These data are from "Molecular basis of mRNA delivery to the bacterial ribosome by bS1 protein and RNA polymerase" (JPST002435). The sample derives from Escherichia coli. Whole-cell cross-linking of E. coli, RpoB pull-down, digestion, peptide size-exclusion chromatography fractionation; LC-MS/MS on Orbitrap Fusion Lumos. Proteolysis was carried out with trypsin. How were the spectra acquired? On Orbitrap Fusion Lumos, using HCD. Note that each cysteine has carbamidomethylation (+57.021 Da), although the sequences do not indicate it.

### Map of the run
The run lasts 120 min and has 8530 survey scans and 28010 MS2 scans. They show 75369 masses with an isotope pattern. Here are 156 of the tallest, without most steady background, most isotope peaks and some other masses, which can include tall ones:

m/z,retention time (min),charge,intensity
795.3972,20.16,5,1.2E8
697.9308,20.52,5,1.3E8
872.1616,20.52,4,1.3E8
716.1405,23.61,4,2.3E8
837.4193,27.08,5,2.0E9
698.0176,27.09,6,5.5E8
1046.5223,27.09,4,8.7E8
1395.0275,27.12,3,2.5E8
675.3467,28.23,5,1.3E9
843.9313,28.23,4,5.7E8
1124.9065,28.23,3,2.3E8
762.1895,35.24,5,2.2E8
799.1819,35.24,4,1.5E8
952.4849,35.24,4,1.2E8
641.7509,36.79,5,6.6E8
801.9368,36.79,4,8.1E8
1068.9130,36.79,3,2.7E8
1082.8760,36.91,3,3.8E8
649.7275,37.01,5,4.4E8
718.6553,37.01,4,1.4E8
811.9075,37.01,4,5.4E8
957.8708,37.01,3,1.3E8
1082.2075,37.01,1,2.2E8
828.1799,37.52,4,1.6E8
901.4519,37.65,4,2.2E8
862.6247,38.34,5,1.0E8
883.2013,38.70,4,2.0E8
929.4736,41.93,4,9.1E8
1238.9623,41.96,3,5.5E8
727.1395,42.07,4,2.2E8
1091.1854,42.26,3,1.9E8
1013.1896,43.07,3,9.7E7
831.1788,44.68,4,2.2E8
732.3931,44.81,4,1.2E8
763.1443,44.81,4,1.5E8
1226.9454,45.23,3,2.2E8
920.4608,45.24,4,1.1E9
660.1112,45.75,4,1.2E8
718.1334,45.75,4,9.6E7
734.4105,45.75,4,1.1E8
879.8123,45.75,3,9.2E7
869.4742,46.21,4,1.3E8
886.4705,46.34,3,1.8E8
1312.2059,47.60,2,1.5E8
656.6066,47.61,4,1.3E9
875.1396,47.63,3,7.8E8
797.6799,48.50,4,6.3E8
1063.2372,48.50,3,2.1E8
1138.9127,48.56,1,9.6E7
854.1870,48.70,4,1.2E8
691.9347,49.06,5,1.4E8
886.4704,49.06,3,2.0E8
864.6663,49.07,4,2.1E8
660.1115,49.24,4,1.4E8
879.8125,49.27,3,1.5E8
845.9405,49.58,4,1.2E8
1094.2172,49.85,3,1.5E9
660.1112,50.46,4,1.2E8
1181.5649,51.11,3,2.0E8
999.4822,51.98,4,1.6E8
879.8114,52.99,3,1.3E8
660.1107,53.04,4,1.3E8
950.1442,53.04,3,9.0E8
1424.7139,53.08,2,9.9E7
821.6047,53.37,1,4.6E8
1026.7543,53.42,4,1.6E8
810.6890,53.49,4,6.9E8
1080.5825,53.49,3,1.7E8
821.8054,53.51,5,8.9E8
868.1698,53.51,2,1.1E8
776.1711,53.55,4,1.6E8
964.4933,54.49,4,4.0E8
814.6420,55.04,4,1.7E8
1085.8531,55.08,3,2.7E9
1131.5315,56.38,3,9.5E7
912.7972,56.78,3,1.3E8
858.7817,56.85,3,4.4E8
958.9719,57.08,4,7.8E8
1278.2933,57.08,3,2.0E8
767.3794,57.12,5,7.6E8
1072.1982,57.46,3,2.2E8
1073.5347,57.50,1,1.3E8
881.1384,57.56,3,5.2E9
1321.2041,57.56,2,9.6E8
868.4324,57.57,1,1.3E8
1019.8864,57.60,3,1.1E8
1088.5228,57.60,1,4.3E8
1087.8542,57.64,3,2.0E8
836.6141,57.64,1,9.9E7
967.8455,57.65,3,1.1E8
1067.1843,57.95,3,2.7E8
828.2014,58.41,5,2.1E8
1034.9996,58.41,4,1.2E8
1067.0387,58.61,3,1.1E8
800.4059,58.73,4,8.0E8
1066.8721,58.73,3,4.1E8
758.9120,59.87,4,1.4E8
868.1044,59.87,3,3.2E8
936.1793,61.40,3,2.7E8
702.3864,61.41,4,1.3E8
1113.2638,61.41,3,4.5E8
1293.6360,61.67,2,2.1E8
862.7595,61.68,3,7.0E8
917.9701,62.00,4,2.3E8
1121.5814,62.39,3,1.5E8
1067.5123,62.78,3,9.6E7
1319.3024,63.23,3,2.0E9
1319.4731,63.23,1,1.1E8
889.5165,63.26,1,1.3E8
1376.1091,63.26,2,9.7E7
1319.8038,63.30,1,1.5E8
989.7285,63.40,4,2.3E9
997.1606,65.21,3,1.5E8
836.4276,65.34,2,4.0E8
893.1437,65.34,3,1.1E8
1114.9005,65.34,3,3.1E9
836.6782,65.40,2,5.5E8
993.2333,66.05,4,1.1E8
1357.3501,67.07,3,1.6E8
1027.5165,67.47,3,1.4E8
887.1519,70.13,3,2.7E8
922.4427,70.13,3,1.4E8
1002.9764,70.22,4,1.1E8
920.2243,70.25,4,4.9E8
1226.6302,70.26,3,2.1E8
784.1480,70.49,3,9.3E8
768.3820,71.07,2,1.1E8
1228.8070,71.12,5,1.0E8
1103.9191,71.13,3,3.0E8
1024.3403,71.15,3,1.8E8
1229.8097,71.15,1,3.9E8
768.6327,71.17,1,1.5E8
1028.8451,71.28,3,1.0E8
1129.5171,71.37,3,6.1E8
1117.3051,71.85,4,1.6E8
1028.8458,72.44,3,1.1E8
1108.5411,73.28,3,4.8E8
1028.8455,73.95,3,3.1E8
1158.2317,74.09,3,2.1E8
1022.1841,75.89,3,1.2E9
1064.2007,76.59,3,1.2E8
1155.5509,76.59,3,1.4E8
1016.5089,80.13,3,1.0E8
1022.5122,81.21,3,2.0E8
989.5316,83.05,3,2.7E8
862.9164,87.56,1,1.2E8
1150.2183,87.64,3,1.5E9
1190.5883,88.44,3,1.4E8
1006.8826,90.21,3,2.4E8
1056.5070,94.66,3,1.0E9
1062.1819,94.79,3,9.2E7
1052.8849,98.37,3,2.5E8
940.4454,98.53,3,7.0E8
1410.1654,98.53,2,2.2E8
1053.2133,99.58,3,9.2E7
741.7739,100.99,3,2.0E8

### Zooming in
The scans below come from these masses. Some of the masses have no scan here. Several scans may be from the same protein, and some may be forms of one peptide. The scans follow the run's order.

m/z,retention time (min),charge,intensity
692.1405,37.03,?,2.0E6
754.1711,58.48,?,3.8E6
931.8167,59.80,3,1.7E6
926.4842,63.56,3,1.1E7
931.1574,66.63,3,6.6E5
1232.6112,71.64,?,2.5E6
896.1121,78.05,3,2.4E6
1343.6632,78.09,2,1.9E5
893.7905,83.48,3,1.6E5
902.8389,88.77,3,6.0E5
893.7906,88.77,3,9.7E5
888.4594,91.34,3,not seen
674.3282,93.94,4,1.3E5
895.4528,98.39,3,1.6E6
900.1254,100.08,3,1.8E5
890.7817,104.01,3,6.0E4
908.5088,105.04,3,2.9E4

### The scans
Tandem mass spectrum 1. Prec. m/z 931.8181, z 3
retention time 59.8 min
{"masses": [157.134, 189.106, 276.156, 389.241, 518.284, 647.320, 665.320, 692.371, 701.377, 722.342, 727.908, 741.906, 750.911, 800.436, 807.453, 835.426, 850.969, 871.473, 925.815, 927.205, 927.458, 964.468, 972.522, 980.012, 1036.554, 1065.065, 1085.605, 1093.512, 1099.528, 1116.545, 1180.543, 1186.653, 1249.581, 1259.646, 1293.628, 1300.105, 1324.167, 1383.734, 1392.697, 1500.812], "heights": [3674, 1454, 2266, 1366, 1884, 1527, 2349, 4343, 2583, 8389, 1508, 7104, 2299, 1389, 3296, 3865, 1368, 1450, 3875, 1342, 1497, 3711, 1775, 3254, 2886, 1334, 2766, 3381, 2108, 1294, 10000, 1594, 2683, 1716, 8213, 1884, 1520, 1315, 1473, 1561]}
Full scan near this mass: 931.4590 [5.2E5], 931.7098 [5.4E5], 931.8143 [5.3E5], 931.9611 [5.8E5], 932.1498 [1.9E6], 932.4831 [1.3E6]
Likeliest peptide: KAMLQDIATLTGGTVISEEIGM[Oxidation]ELEK
Chance of being right: 99%
Peaks accounted for: y_2 (276.156); y_3 (389.241); y_4 (518.284); y_11^2 (647.320); y_5 (665.320); b_14-H2O^2 (692.371); b_14^2 (701.377); y_6 (722.342); b_15-H2O^2 (741.906); b_15^2 (750.911); b_7 (800.436); b_16^2 (807.453); y_7 (835.426); b_17^2 (850.969); b_8 (871.473); prec-H2O^3 (925.815); y_8 (964.468); b_9 (972.522); b_19^2 (980.012); b_20^2 (1036.554); b_21^2 (1065.065); b_10 (1085.605); y_9 (1093.512); y_10-CH4SO (1116.545); y_10 (1180.543); b_11 (1186.653); b_24^2 (1259.646); y_11 (1293.628); b_25^2 (1324.167); b_14-H2O (1383.734); y_12 (1392.697); b_15 (1500.812)

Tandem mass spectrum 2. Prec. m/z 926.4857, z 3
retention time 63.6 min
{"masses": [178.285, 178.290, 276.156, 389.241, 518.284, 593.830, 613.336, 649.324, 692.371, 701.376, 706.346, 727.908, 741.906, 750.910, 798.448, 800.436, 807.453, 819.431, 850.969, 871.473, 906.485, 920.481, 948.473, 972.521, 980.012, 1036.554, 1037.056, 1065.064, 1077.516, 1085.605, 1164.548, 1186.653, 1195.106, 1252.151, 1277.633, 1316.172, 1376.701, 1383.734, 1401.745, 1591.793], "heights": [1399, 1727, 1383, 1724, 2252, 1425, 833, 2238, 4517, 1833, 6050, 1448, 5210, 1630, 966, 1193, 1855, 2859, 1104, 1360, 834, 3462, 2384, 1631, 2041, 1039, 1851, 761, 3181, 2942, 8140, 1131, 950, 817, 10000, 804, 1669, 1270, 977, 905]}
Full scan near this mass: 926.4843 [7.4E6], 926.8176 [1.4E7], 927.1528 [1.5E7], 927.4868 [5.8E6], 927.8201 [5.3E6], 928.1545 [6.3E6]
Compared with scan 1, the neutral mass is about 16.00 Da lighter. Recurring here: that scan's b_16^2, b_17^2, b_19^2, b_20^2, b_21^2, y_2, y_3 and y_4. Shifted by that mass, divided by the ion's charge: that scan's b_25^2 to 1316.172, y_5 to 649.324, y_6 to 706.346, y_7 to 819.431, y_8 to 948.473.
Likeliest peptide: KAMLQDIATLTGGTVISEEIGMELEK
Chance of being right: 99%
Peaks accounted for: y_2 (276.156); y_3 (389.241); y_4 (518.284); b_11^2 (593.830); b_12-H2O^2 (613.336); y_5 (649.324); b_14-H2O^2 (692.371); b_14^2 (701.376); y_6 (706.346); b_15-H2O^2 (741.906); b_15^2 (750.910); b_16-H2O^2 (798.448); b_7 (800.436); b_16^2 (807.453); y_7 (819.431); b_17^2 (850.969); b_8 (871.473); b_18-H2O^2 (906.485); prec-H2O^3 (920.481); y_8 (948.473); b_9 (972.521); b_19^2 (980.012); b_20^2 (1036.554); b_20^2 isotope (1037.056); b_21^2 (1065.064); y_9 (1077.516); b_10 (1085.605); y_10 (1164.548); b_11 (1186.653); b_23^2 (1195.106); y_11 (1277.633); b_25^2 (1316.172); y_12 (1376.701); b_14-H2O (1383.734); b_14 (1401.745); y_15 (1591.793)

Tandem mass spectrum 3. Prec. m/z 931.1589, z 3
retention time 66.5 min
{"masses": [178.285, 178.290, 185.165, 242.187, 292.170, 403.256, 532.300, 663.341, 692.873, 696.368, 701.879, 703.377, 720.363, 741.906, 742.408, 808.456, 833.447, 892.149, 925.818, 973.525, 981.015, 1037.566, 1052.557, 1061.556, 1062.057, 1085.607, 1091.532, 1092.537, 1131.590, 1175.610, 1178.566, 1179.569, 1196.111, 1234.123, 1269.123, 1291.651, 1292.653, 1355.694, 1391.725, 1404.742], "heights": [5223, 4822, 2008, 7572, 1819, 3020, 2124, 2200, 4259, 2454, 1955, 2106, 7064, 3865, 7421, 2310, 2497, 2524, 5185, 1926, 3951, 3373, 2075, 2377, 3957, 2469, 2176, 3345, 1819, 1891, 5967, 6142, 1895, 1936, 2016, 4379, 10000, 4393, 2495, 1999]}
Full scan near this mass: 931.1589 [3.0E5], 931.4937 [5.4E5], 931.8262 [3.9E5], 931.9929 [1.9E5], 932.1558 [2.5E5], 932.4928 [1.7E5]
Likeliest peptide: KAMLQDIATLTGGTVISEEIGMELE[Methyl]K
Chance of being right: 35%
Peaks accounted for: y_3 (403.256); y_4 (532.300); y_5 (663.341); y_6 (720.363); b_15-H2O^2 (741.906); y_7 (833.447); b_10 (1085.607); y_9 (1091.532); y_10 (1178.566); y_10 isotope (1179.569); y_11 (1291.651)

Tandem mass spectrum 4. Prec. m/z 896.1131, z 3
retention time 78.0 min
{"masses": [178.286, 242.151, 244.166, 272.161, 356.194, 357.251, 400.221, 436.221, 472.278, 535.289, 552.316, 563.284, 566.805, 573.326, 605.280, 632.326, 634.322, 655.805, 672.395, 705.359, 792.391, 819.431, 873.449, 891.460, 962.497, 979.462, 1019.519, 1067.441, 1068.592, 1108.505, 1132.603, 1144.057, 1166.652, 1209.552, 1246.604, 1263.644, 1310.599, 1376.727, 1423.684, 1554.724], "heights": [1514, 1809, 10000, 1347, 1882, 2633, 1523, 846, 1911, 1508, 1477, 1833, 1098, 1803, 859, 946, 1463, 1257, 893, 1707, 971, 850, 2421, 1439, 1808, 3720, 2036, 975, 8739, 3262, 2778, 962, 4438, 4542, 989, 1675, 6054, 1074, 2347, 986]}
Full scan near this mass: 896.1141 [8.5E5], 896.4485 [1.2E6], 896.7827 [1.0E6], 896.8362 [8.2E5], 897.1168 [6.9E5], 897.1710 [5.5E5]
Likeliest peptide: SALQYAASVAGLMITTECM[Oxidation]VTDLPK
Chance of being right: 99%
Peaks accounted for: LQ internal (242.151); y_2 (244.166); b_3 (272.161); y_3 (357.251); b_4 (400.221); y_4 (472.278); a_5 (535.289); b_5 (563.284); y_5 (573.326); y_10^2 (605.280); b_6 (634.322); y_11^2 (655.805); y_6 (672.395); b_7 (705.359); b_8 (792.391); y_7 (819.431); b_9-H2O (873.449); b_9 (891.460); b_10 (962.497); y_8 (979.462); b_11 (1019.519); y_9 (1108.505); b_12 (1132.603); y_21^2 (1144.057); y_10 (1209.552); y_11-CH4SO (1246.604); b_13 (1263.644); y_11 (1310.599); b_14 (1376.727); y_12 (1423.684); y_13 (1554.724)

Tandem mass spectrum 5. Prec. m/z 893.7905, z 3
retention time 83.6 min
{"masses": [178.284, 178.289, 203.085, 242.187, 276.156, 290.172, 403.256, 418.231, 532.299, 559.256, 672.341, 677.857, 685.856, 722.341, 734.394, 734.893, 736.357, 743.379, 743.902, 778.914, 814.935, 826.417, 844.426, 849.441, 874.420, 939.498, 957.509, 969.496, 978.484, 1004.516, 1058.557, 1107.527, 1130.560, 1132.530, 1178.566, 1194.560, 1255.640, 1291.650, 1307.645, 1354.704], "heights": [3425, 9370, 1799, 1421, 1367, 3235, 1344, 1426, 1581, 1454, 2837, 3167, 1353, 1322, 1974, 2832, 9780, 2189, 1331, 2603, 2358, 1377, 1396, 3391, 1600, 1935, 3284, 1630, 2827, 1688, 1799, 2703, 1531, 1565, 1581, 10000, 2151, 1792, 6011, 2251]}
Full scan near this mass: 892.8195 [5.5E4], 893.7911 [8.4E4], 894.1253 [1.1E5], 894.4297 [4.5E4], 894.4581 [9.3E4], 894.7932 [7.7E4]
Likeliest peptide: AMLQDIATLTGGTVISEEIGM[Oxidation]ELE[Methyl]K
Chance of being right: 85%
Peaks accounted for: b_2 (203.085); y_2 (290.172); y_3 (403.256); y_4 (532.299); b_5 (559.256); b_6 (672.341); y_6 (736.357); b_7 (743.379); b_8-H2O (826.417); b_8 (844.426); y_7 (849.441); b_9-H2O (939.498); b_9 (957.509); y_8 (978.484); y_19^2 (1004.516); b_10 (1058.557); y_9 (1107.527); y_10-CH4SO (1130.560); y_10 (1194.560); b_13-H2O (1255.640); y_11 (1307.645); b_14-H2O (1354.704)

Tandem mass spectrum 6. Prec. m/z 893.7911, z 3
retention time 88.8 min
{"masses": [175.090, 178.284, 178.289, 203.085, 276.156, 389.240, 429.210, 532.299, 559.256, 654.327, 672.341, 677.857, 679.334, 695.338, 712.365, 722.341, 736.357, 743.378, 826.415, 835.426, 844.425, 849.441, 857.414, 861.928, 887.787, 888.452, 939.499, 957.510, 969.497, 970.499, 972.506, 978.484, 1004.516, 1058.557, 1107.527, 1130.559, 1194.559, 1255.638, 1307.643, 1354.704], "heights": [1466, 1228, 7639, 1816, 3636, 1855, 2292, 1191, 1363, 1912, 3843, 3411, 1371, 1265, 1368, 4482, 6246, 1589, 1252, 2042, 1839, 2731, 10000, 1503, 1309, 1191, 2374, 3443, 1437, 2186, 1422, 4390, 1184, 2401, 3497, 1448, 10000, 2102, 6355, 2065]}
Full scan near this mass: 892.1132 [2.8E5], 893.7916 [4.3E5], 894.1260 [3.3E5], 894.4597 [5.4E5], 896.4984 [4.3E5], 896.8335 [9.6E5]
The same precursor as scan 5, but 5 min later. A modification may sit on another residue here, which would move the fragments between the two sites. The peaks in common include scan 5's y_4, y_6, y_7, y_8, y_9, y_10, y_11 and y_19^2.
Likeliest peptide: AMLQDIATLTGGTVISEEIGM[Oxidation]E[Methyl]LEK
Chance of being right: 90%
Peaks accounted for: a_2 (175.090); b_2 (203.085); y_2 (276.156); y_3 (389.240); y_4 (532.299); b_5 (559.256); y_11^2 (654.327); b_6 (672.341); y_5 (679.334); y_6 (736.357); b_7 (743.378); b_8-H2O (826.415); b_8 (844.425); y_7 (849.441); y_16^2 (861.928); prec-H2O^3 (887.787); b_9-H2O (939.499); b_9 (957.510); y_8 (978.484); y_19^2 (1004.516); b_10 (1058.557); y_9 (1107.527); y_10-CH4SO (1130.559); y_10 (1194.559); b_13-H2O (1255.638); y_11 (1307.643); b_14-H2O (1354.704)

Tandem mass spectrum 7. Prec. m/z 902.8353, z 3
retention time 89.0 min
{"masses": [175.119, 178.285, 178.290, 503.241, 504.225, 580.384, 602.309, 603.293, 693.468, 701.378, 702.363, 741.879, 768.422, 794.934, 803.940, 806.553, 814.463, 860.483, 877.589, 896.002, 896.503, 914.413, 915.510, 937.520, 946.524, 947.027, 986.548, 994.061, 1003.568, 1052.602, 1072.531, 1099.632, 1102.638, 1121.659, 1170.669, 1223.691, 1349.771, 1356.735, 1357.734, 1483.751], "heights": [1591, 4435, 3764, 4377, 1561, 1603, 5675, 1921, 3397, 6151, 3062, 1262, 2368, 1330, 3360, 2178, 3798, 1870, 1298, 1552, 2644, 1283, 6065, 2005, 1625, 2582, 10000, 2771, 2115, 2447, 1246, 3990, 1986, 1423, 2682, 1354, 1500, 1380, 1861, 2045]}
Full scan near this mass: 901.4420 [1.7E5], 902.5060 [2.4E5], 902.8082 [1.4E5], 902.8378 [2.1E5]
Likeliest peptide: AGKPLLIIAEDVEGEALATLVVN[Ammonia-loss]TMR
Chance of being right: 70%
Peaks accounted for: y_1 (175.119); y_4 (504.225); b_6 (580.384); y_5 (603.293); b_7 (693.468); y_6 (702.363); b_15^2 (768.422); b_16-H2O^2 (794.934); b_16^2 (803.940); b_8 (806.553); b_17^2 (860.483); b_9 (877.589); b_18^2 (896.002); b_18^2 isotope (896.503); b_19-H2O^2 (937.520); b_19^2 (946.524); b_19^2 isotope (947.027); b_20-H2O^2 (994.061); b_21^2 (1052.602); b_11 (1121.659); b_13 (1349.771)

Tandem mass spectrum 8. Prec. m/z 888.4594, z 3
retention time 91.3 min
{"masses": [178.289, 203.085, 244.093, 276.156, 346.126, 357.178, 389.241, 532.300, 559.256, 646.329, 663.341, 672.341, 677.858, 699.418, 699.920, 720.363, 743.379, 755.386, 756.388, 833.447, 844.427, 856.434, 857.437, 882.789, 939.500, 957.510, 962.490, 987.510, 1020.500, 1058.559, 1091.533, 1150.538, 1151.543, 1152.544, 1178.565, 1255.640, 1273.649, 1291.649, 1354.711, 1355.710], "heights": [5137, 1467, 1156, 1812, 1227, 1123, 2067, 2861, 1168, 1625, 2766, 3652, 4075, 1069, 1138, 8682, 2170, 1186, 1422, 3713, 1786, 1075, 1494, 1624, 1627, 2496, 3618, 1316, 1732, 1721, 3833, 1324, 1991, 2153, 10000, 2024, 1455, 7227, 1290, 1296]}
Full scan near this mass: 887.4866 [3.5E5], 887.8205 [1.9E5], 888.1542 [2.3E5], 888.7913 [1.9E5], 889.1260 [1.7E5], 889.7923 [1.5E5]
Relative to scan 5, the neutral mass is about 15.99 Da lighter. Shared peaks include scan 5's b_2, b_5, b_6, b_7, b_8, b_9, b_10 and y_4. Moved by the same mass: that scan's y_6 to 720.363, y_7 to 833.447, y_8 to 962.490, y_9 to 1091.533, y_10 to 1178.565.
Likeliest peptide: AMLQDIATLTGGTVISEEIGME[Methyl]LEK
Chance of being right: 90%
Peaks accounted for: b_2 (203.085); QD internal (244.093); y_2 (276.156); SEE internal (346.126); LQD internal (357.178); y_3 (389.241); y_4 (532.300); b_5 (559.256); y_11^2 (646.329); y_5 (663.341); b_6 (672.341); y_6 (720.363); b_7 (743.379); y_7 (833.447); b_8 (844.427); prec-NH3^3 (882.789); b_9-H2O (939.500); b_9 (957.510); y_8 (962.490); y_19-H2O^2 (987.510); b_10 (1058.559); y_9 (1091.533); y_10 (1178.565); b_13-H2O (1255.640); b_13 (1273.649); y_11 (1291.649); b_14-H2O (1354.711); b_14-H2O isotope (1355.710)

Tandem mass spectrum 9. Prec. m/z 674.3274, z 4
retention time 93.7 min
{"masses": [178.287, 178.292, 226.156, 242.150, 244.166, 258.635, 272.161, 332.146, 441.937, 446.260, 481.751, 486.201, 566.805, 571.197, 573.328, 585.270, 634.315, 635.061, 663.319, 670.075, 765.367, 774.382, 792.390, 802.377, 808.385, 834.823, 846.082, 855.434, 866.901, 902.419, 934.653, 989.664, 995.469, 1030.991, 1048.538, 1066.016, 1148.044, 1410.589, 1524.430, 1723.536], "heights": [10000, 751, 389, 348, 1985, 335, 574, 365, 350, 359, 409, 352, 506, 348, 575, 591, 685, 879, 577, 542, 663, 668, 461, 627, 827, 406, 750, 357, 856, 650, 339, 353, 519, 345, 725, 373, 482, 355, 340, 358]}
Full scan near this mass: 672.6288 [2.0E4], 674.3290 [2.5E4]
Likeliest peptide: SALQYAASVAGLMITTECMVTDLPK and an aluminium ion in place of three protons (+23.958 Da), position not fixed by the fragments
Chance of being right: 40%
Peaks accounted for: y_2-H2O (226.156); AGL internal (242.150); y_2 (244.166); b_3 (272.161); y_5 (573.328); b_6 (634.315); prec-NH3^4 (670.075); b_8-H2O (774.382); b_8 (792.390); y_15^2 (866.901); y_16^2 (902.419); y_18^2 (995.469); y_19^2 (1030.991); y_21^2 (1148.044)

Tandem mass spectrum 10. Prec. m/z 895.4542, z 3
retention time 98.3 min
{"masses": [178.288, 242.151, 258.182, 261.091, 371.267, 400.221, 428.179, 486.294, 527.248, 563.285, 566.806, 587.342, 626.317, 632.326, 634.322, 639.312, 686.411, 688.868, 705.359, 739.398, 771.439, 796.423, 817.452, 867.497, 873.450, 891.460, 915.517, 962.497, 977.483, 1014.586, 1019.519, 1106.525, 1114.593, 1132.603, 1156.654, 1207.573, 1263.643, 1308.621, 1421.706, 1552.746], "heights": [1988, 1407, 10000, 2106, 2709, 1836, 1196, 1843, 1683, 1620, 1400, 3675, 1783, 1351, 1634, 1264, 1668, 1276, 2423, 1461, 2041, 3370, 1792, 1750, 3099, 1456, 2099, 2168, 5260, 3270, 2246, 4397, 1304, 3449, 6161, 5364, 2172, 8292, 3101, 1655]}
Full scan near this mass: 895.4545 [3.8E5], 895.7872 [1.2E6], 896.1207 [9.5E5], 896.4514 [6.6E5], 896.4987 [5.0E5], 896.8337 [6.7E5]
Likeliest peptide: unassigned

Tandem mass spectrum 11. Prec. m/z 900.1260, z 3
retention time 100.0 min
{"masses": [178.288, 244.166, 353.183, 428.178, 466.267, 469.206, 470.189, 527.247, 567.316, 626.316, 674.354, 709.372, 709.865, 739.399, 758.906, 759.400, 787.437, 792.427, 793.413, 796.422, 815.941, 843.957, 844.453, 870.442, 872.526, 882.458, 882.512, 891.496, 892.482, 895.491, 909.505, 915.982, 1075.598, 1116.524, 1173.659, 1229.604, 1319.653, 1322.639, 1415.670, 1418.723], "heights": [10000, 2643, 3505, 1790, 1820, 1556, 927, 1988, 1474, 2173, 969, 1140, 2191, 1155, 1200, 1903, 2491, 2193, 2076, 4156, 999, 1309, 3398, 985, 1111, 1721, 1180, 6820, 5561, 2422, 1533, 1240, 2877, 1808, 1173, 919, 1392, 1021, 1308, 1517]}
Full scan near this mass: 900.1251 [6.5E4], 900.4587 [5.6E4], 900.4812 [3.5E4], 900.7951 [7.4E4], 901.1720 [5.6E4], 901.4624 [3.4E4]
Likeliest peptide: no reliable match

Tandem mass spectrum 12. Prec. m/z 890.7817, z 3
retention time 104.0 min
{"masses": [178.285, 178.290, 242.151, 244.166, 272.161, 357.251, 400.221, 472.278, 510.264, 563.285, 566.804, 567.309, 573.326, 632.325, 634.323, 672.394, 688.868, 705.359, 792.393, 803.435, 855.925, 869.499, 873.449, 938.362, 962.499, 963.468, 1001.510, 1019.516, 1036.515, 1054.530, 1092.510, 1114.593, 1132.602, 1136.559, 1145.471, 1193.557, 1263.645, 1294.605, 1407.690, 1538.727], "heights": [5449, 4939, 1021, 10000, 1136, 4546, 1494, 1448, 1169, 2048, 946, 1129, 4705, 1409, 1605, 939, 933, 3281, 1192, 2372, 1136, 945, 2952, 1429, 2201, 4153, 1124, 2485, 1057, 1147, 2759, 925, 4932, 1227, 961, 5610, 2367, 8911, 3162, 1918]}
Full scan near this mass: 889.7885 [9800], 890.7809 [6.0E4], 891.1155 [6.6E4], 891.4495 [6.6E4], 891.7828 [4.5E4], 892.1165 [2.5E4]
Relative to scan 4, the neutral mass is about 15.99 Da lighter. Recurring here: scan 4's b_11, b_12, b_13, y_2, y_3, y_4, y_5 and y_6. Shifted by that mass: that scan's y_7 to 803.435, y_8 to 963.468, y_9 to 1092.510, y_10 to 1193.557, y_11 to 1294.605.
Likeliest peptide: SALQYAASVAGLMITTECMVTDLPK
Chance of being right: 99%
Peaks accounted for: LQ internal (242.151); y_2 (244.166); b_3 (272.161); y_3 (357.251); b_4 (400.221); y_4 (472.278); b_5 (563.285); y_5 (573.326); b_6 (634.323); y_6 (672.394); b_7 (705.359); b_8 (792.393); y_7 (803.435); b_9-H2O (873.449); b_10 (962.499); y_8 (963.468); b_11-H2O (1001.510); b_11 (1019.516); y_20^2 (1054.530); y_9 (1092.510); b_12-H2O (1114.593); b_12 (1132.602); y_10 (1193.557); b_13 (1263.645); y_11 (1294.605); y_12 (1407.690); y_13 (1538.727)

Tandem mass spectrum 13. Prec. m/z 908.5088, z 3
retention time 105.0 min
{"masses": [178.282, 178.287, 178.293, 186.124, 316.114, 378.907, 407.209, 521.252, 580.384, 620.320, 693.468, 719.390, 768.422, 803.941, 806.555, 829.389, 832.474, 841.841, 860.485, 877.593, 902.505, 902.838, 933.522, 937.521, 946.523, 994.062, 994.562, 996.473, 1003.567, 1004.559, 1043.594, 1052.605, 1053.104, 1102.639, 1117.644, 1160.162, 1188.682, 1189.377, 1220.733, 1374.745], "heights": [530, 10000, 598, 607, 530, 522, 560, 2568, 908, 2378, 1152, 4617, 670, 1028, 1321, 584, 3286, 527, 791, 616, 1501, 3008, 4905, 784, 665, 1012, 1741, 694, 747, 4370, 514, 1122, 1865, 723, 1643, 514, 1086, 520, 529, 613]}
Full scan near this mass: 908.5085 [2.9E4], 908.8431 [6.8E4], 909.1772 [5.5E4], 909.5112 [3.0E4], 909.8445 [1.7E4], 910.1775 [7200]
Likeliest peptide: AGKPLLIIAEDVEGEALATLVVNTMR
Chance of being right: 99%
Peaks accounted for: GK internal (186.124); AED internal (316.114); y_3 (407.209); y_4 (521.252); b_6 (580.384); y_5 (620.320); b_7 (693.468); y_6 (719.390); b_15^2 (768.422); b_16^2 (803.941); b_8 (806.555); y_7 (832.474); b_17^2 (860.485); b_9 (877.593); prec-H2O^3 (902.505); prec-NH3^3 (902.838); y_8 (933.522); b_19-H2O^2 (937.521); b_19^2 (946.523); b_20-H2O^2 (994.062); b_20-NH3^2 (994.562); y_9 (1004.559); b_21-H2O^2 (1043.594); b_21^2 (1052.605); b_21^2 isotope (1053.104); y_10 (1117.644); y_11 (1188.682); b_12 (1220.733); y_13 (1374.745)

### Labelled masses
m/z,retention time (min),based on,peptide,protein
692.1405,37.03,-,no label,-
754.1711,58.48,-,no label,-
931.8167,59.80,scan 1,KAMLQDIATLTGGTVISEEIGM[Oxidation]ELEK,groEL
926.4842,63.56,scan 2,KAMLQDIATLTGGTVISEEIGMELEK,groEL
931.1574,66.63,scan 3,KAMLQDIATLTGGTVISEEIGMELE[Methyl]K (only a guess),"groEL, if the peptide is right"
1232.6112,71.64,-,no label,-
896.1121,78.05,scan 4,SALQYAASVAGLMITTECM[Oxidation]VTDLPK,groEL
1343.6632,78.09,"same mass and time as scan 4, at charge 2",SALQYAASVAGLMITTECM[Oxidation]VTDLPK,groEL
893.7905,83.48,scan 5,AMLQDIATLTGGTVISEEIGM[Oxidation]ELE[Methyl]K,groEL
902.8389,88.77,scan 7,AGKPLLIIAEDVEGEALATLVVN[Ammonia-loss]TMR (uncertain),"groEL, if the peptide is right"
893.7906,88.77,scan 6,AMLQDIATLTGGTVISEEIGM[Oxidation]E[Methyl]LEK,groEL
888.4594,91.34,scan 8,AMLQDIATLTGGTVISEEIGME[Methyl]LEK,groEL
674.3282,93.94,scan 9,SALQYAASVAGLMITTECMVTDLPK + an aluminium ion in place of three protons (+23.958 Da) (site open) (only a guess),"groEL, if the peptide is right"
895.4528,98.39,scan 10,no label,-
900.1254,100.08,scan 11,no label,-
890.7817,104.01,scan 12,SALQYAASVAGLMITTECMVTDLPK,groEL
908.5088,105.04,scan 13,AGKPLLIIAEDVEGEALATLVVNTMR,groEL

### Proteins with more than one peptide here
- Scans 1, 2, 4, 5, 6, 8, 12 and 13: 4 peptides of Chaperonin GroEL (groEL, P0A6F7). These scans cover residues 243-268, 286-311 and 502-526 of its 548 residues. Scans 3, 7 and 9 may belong here too.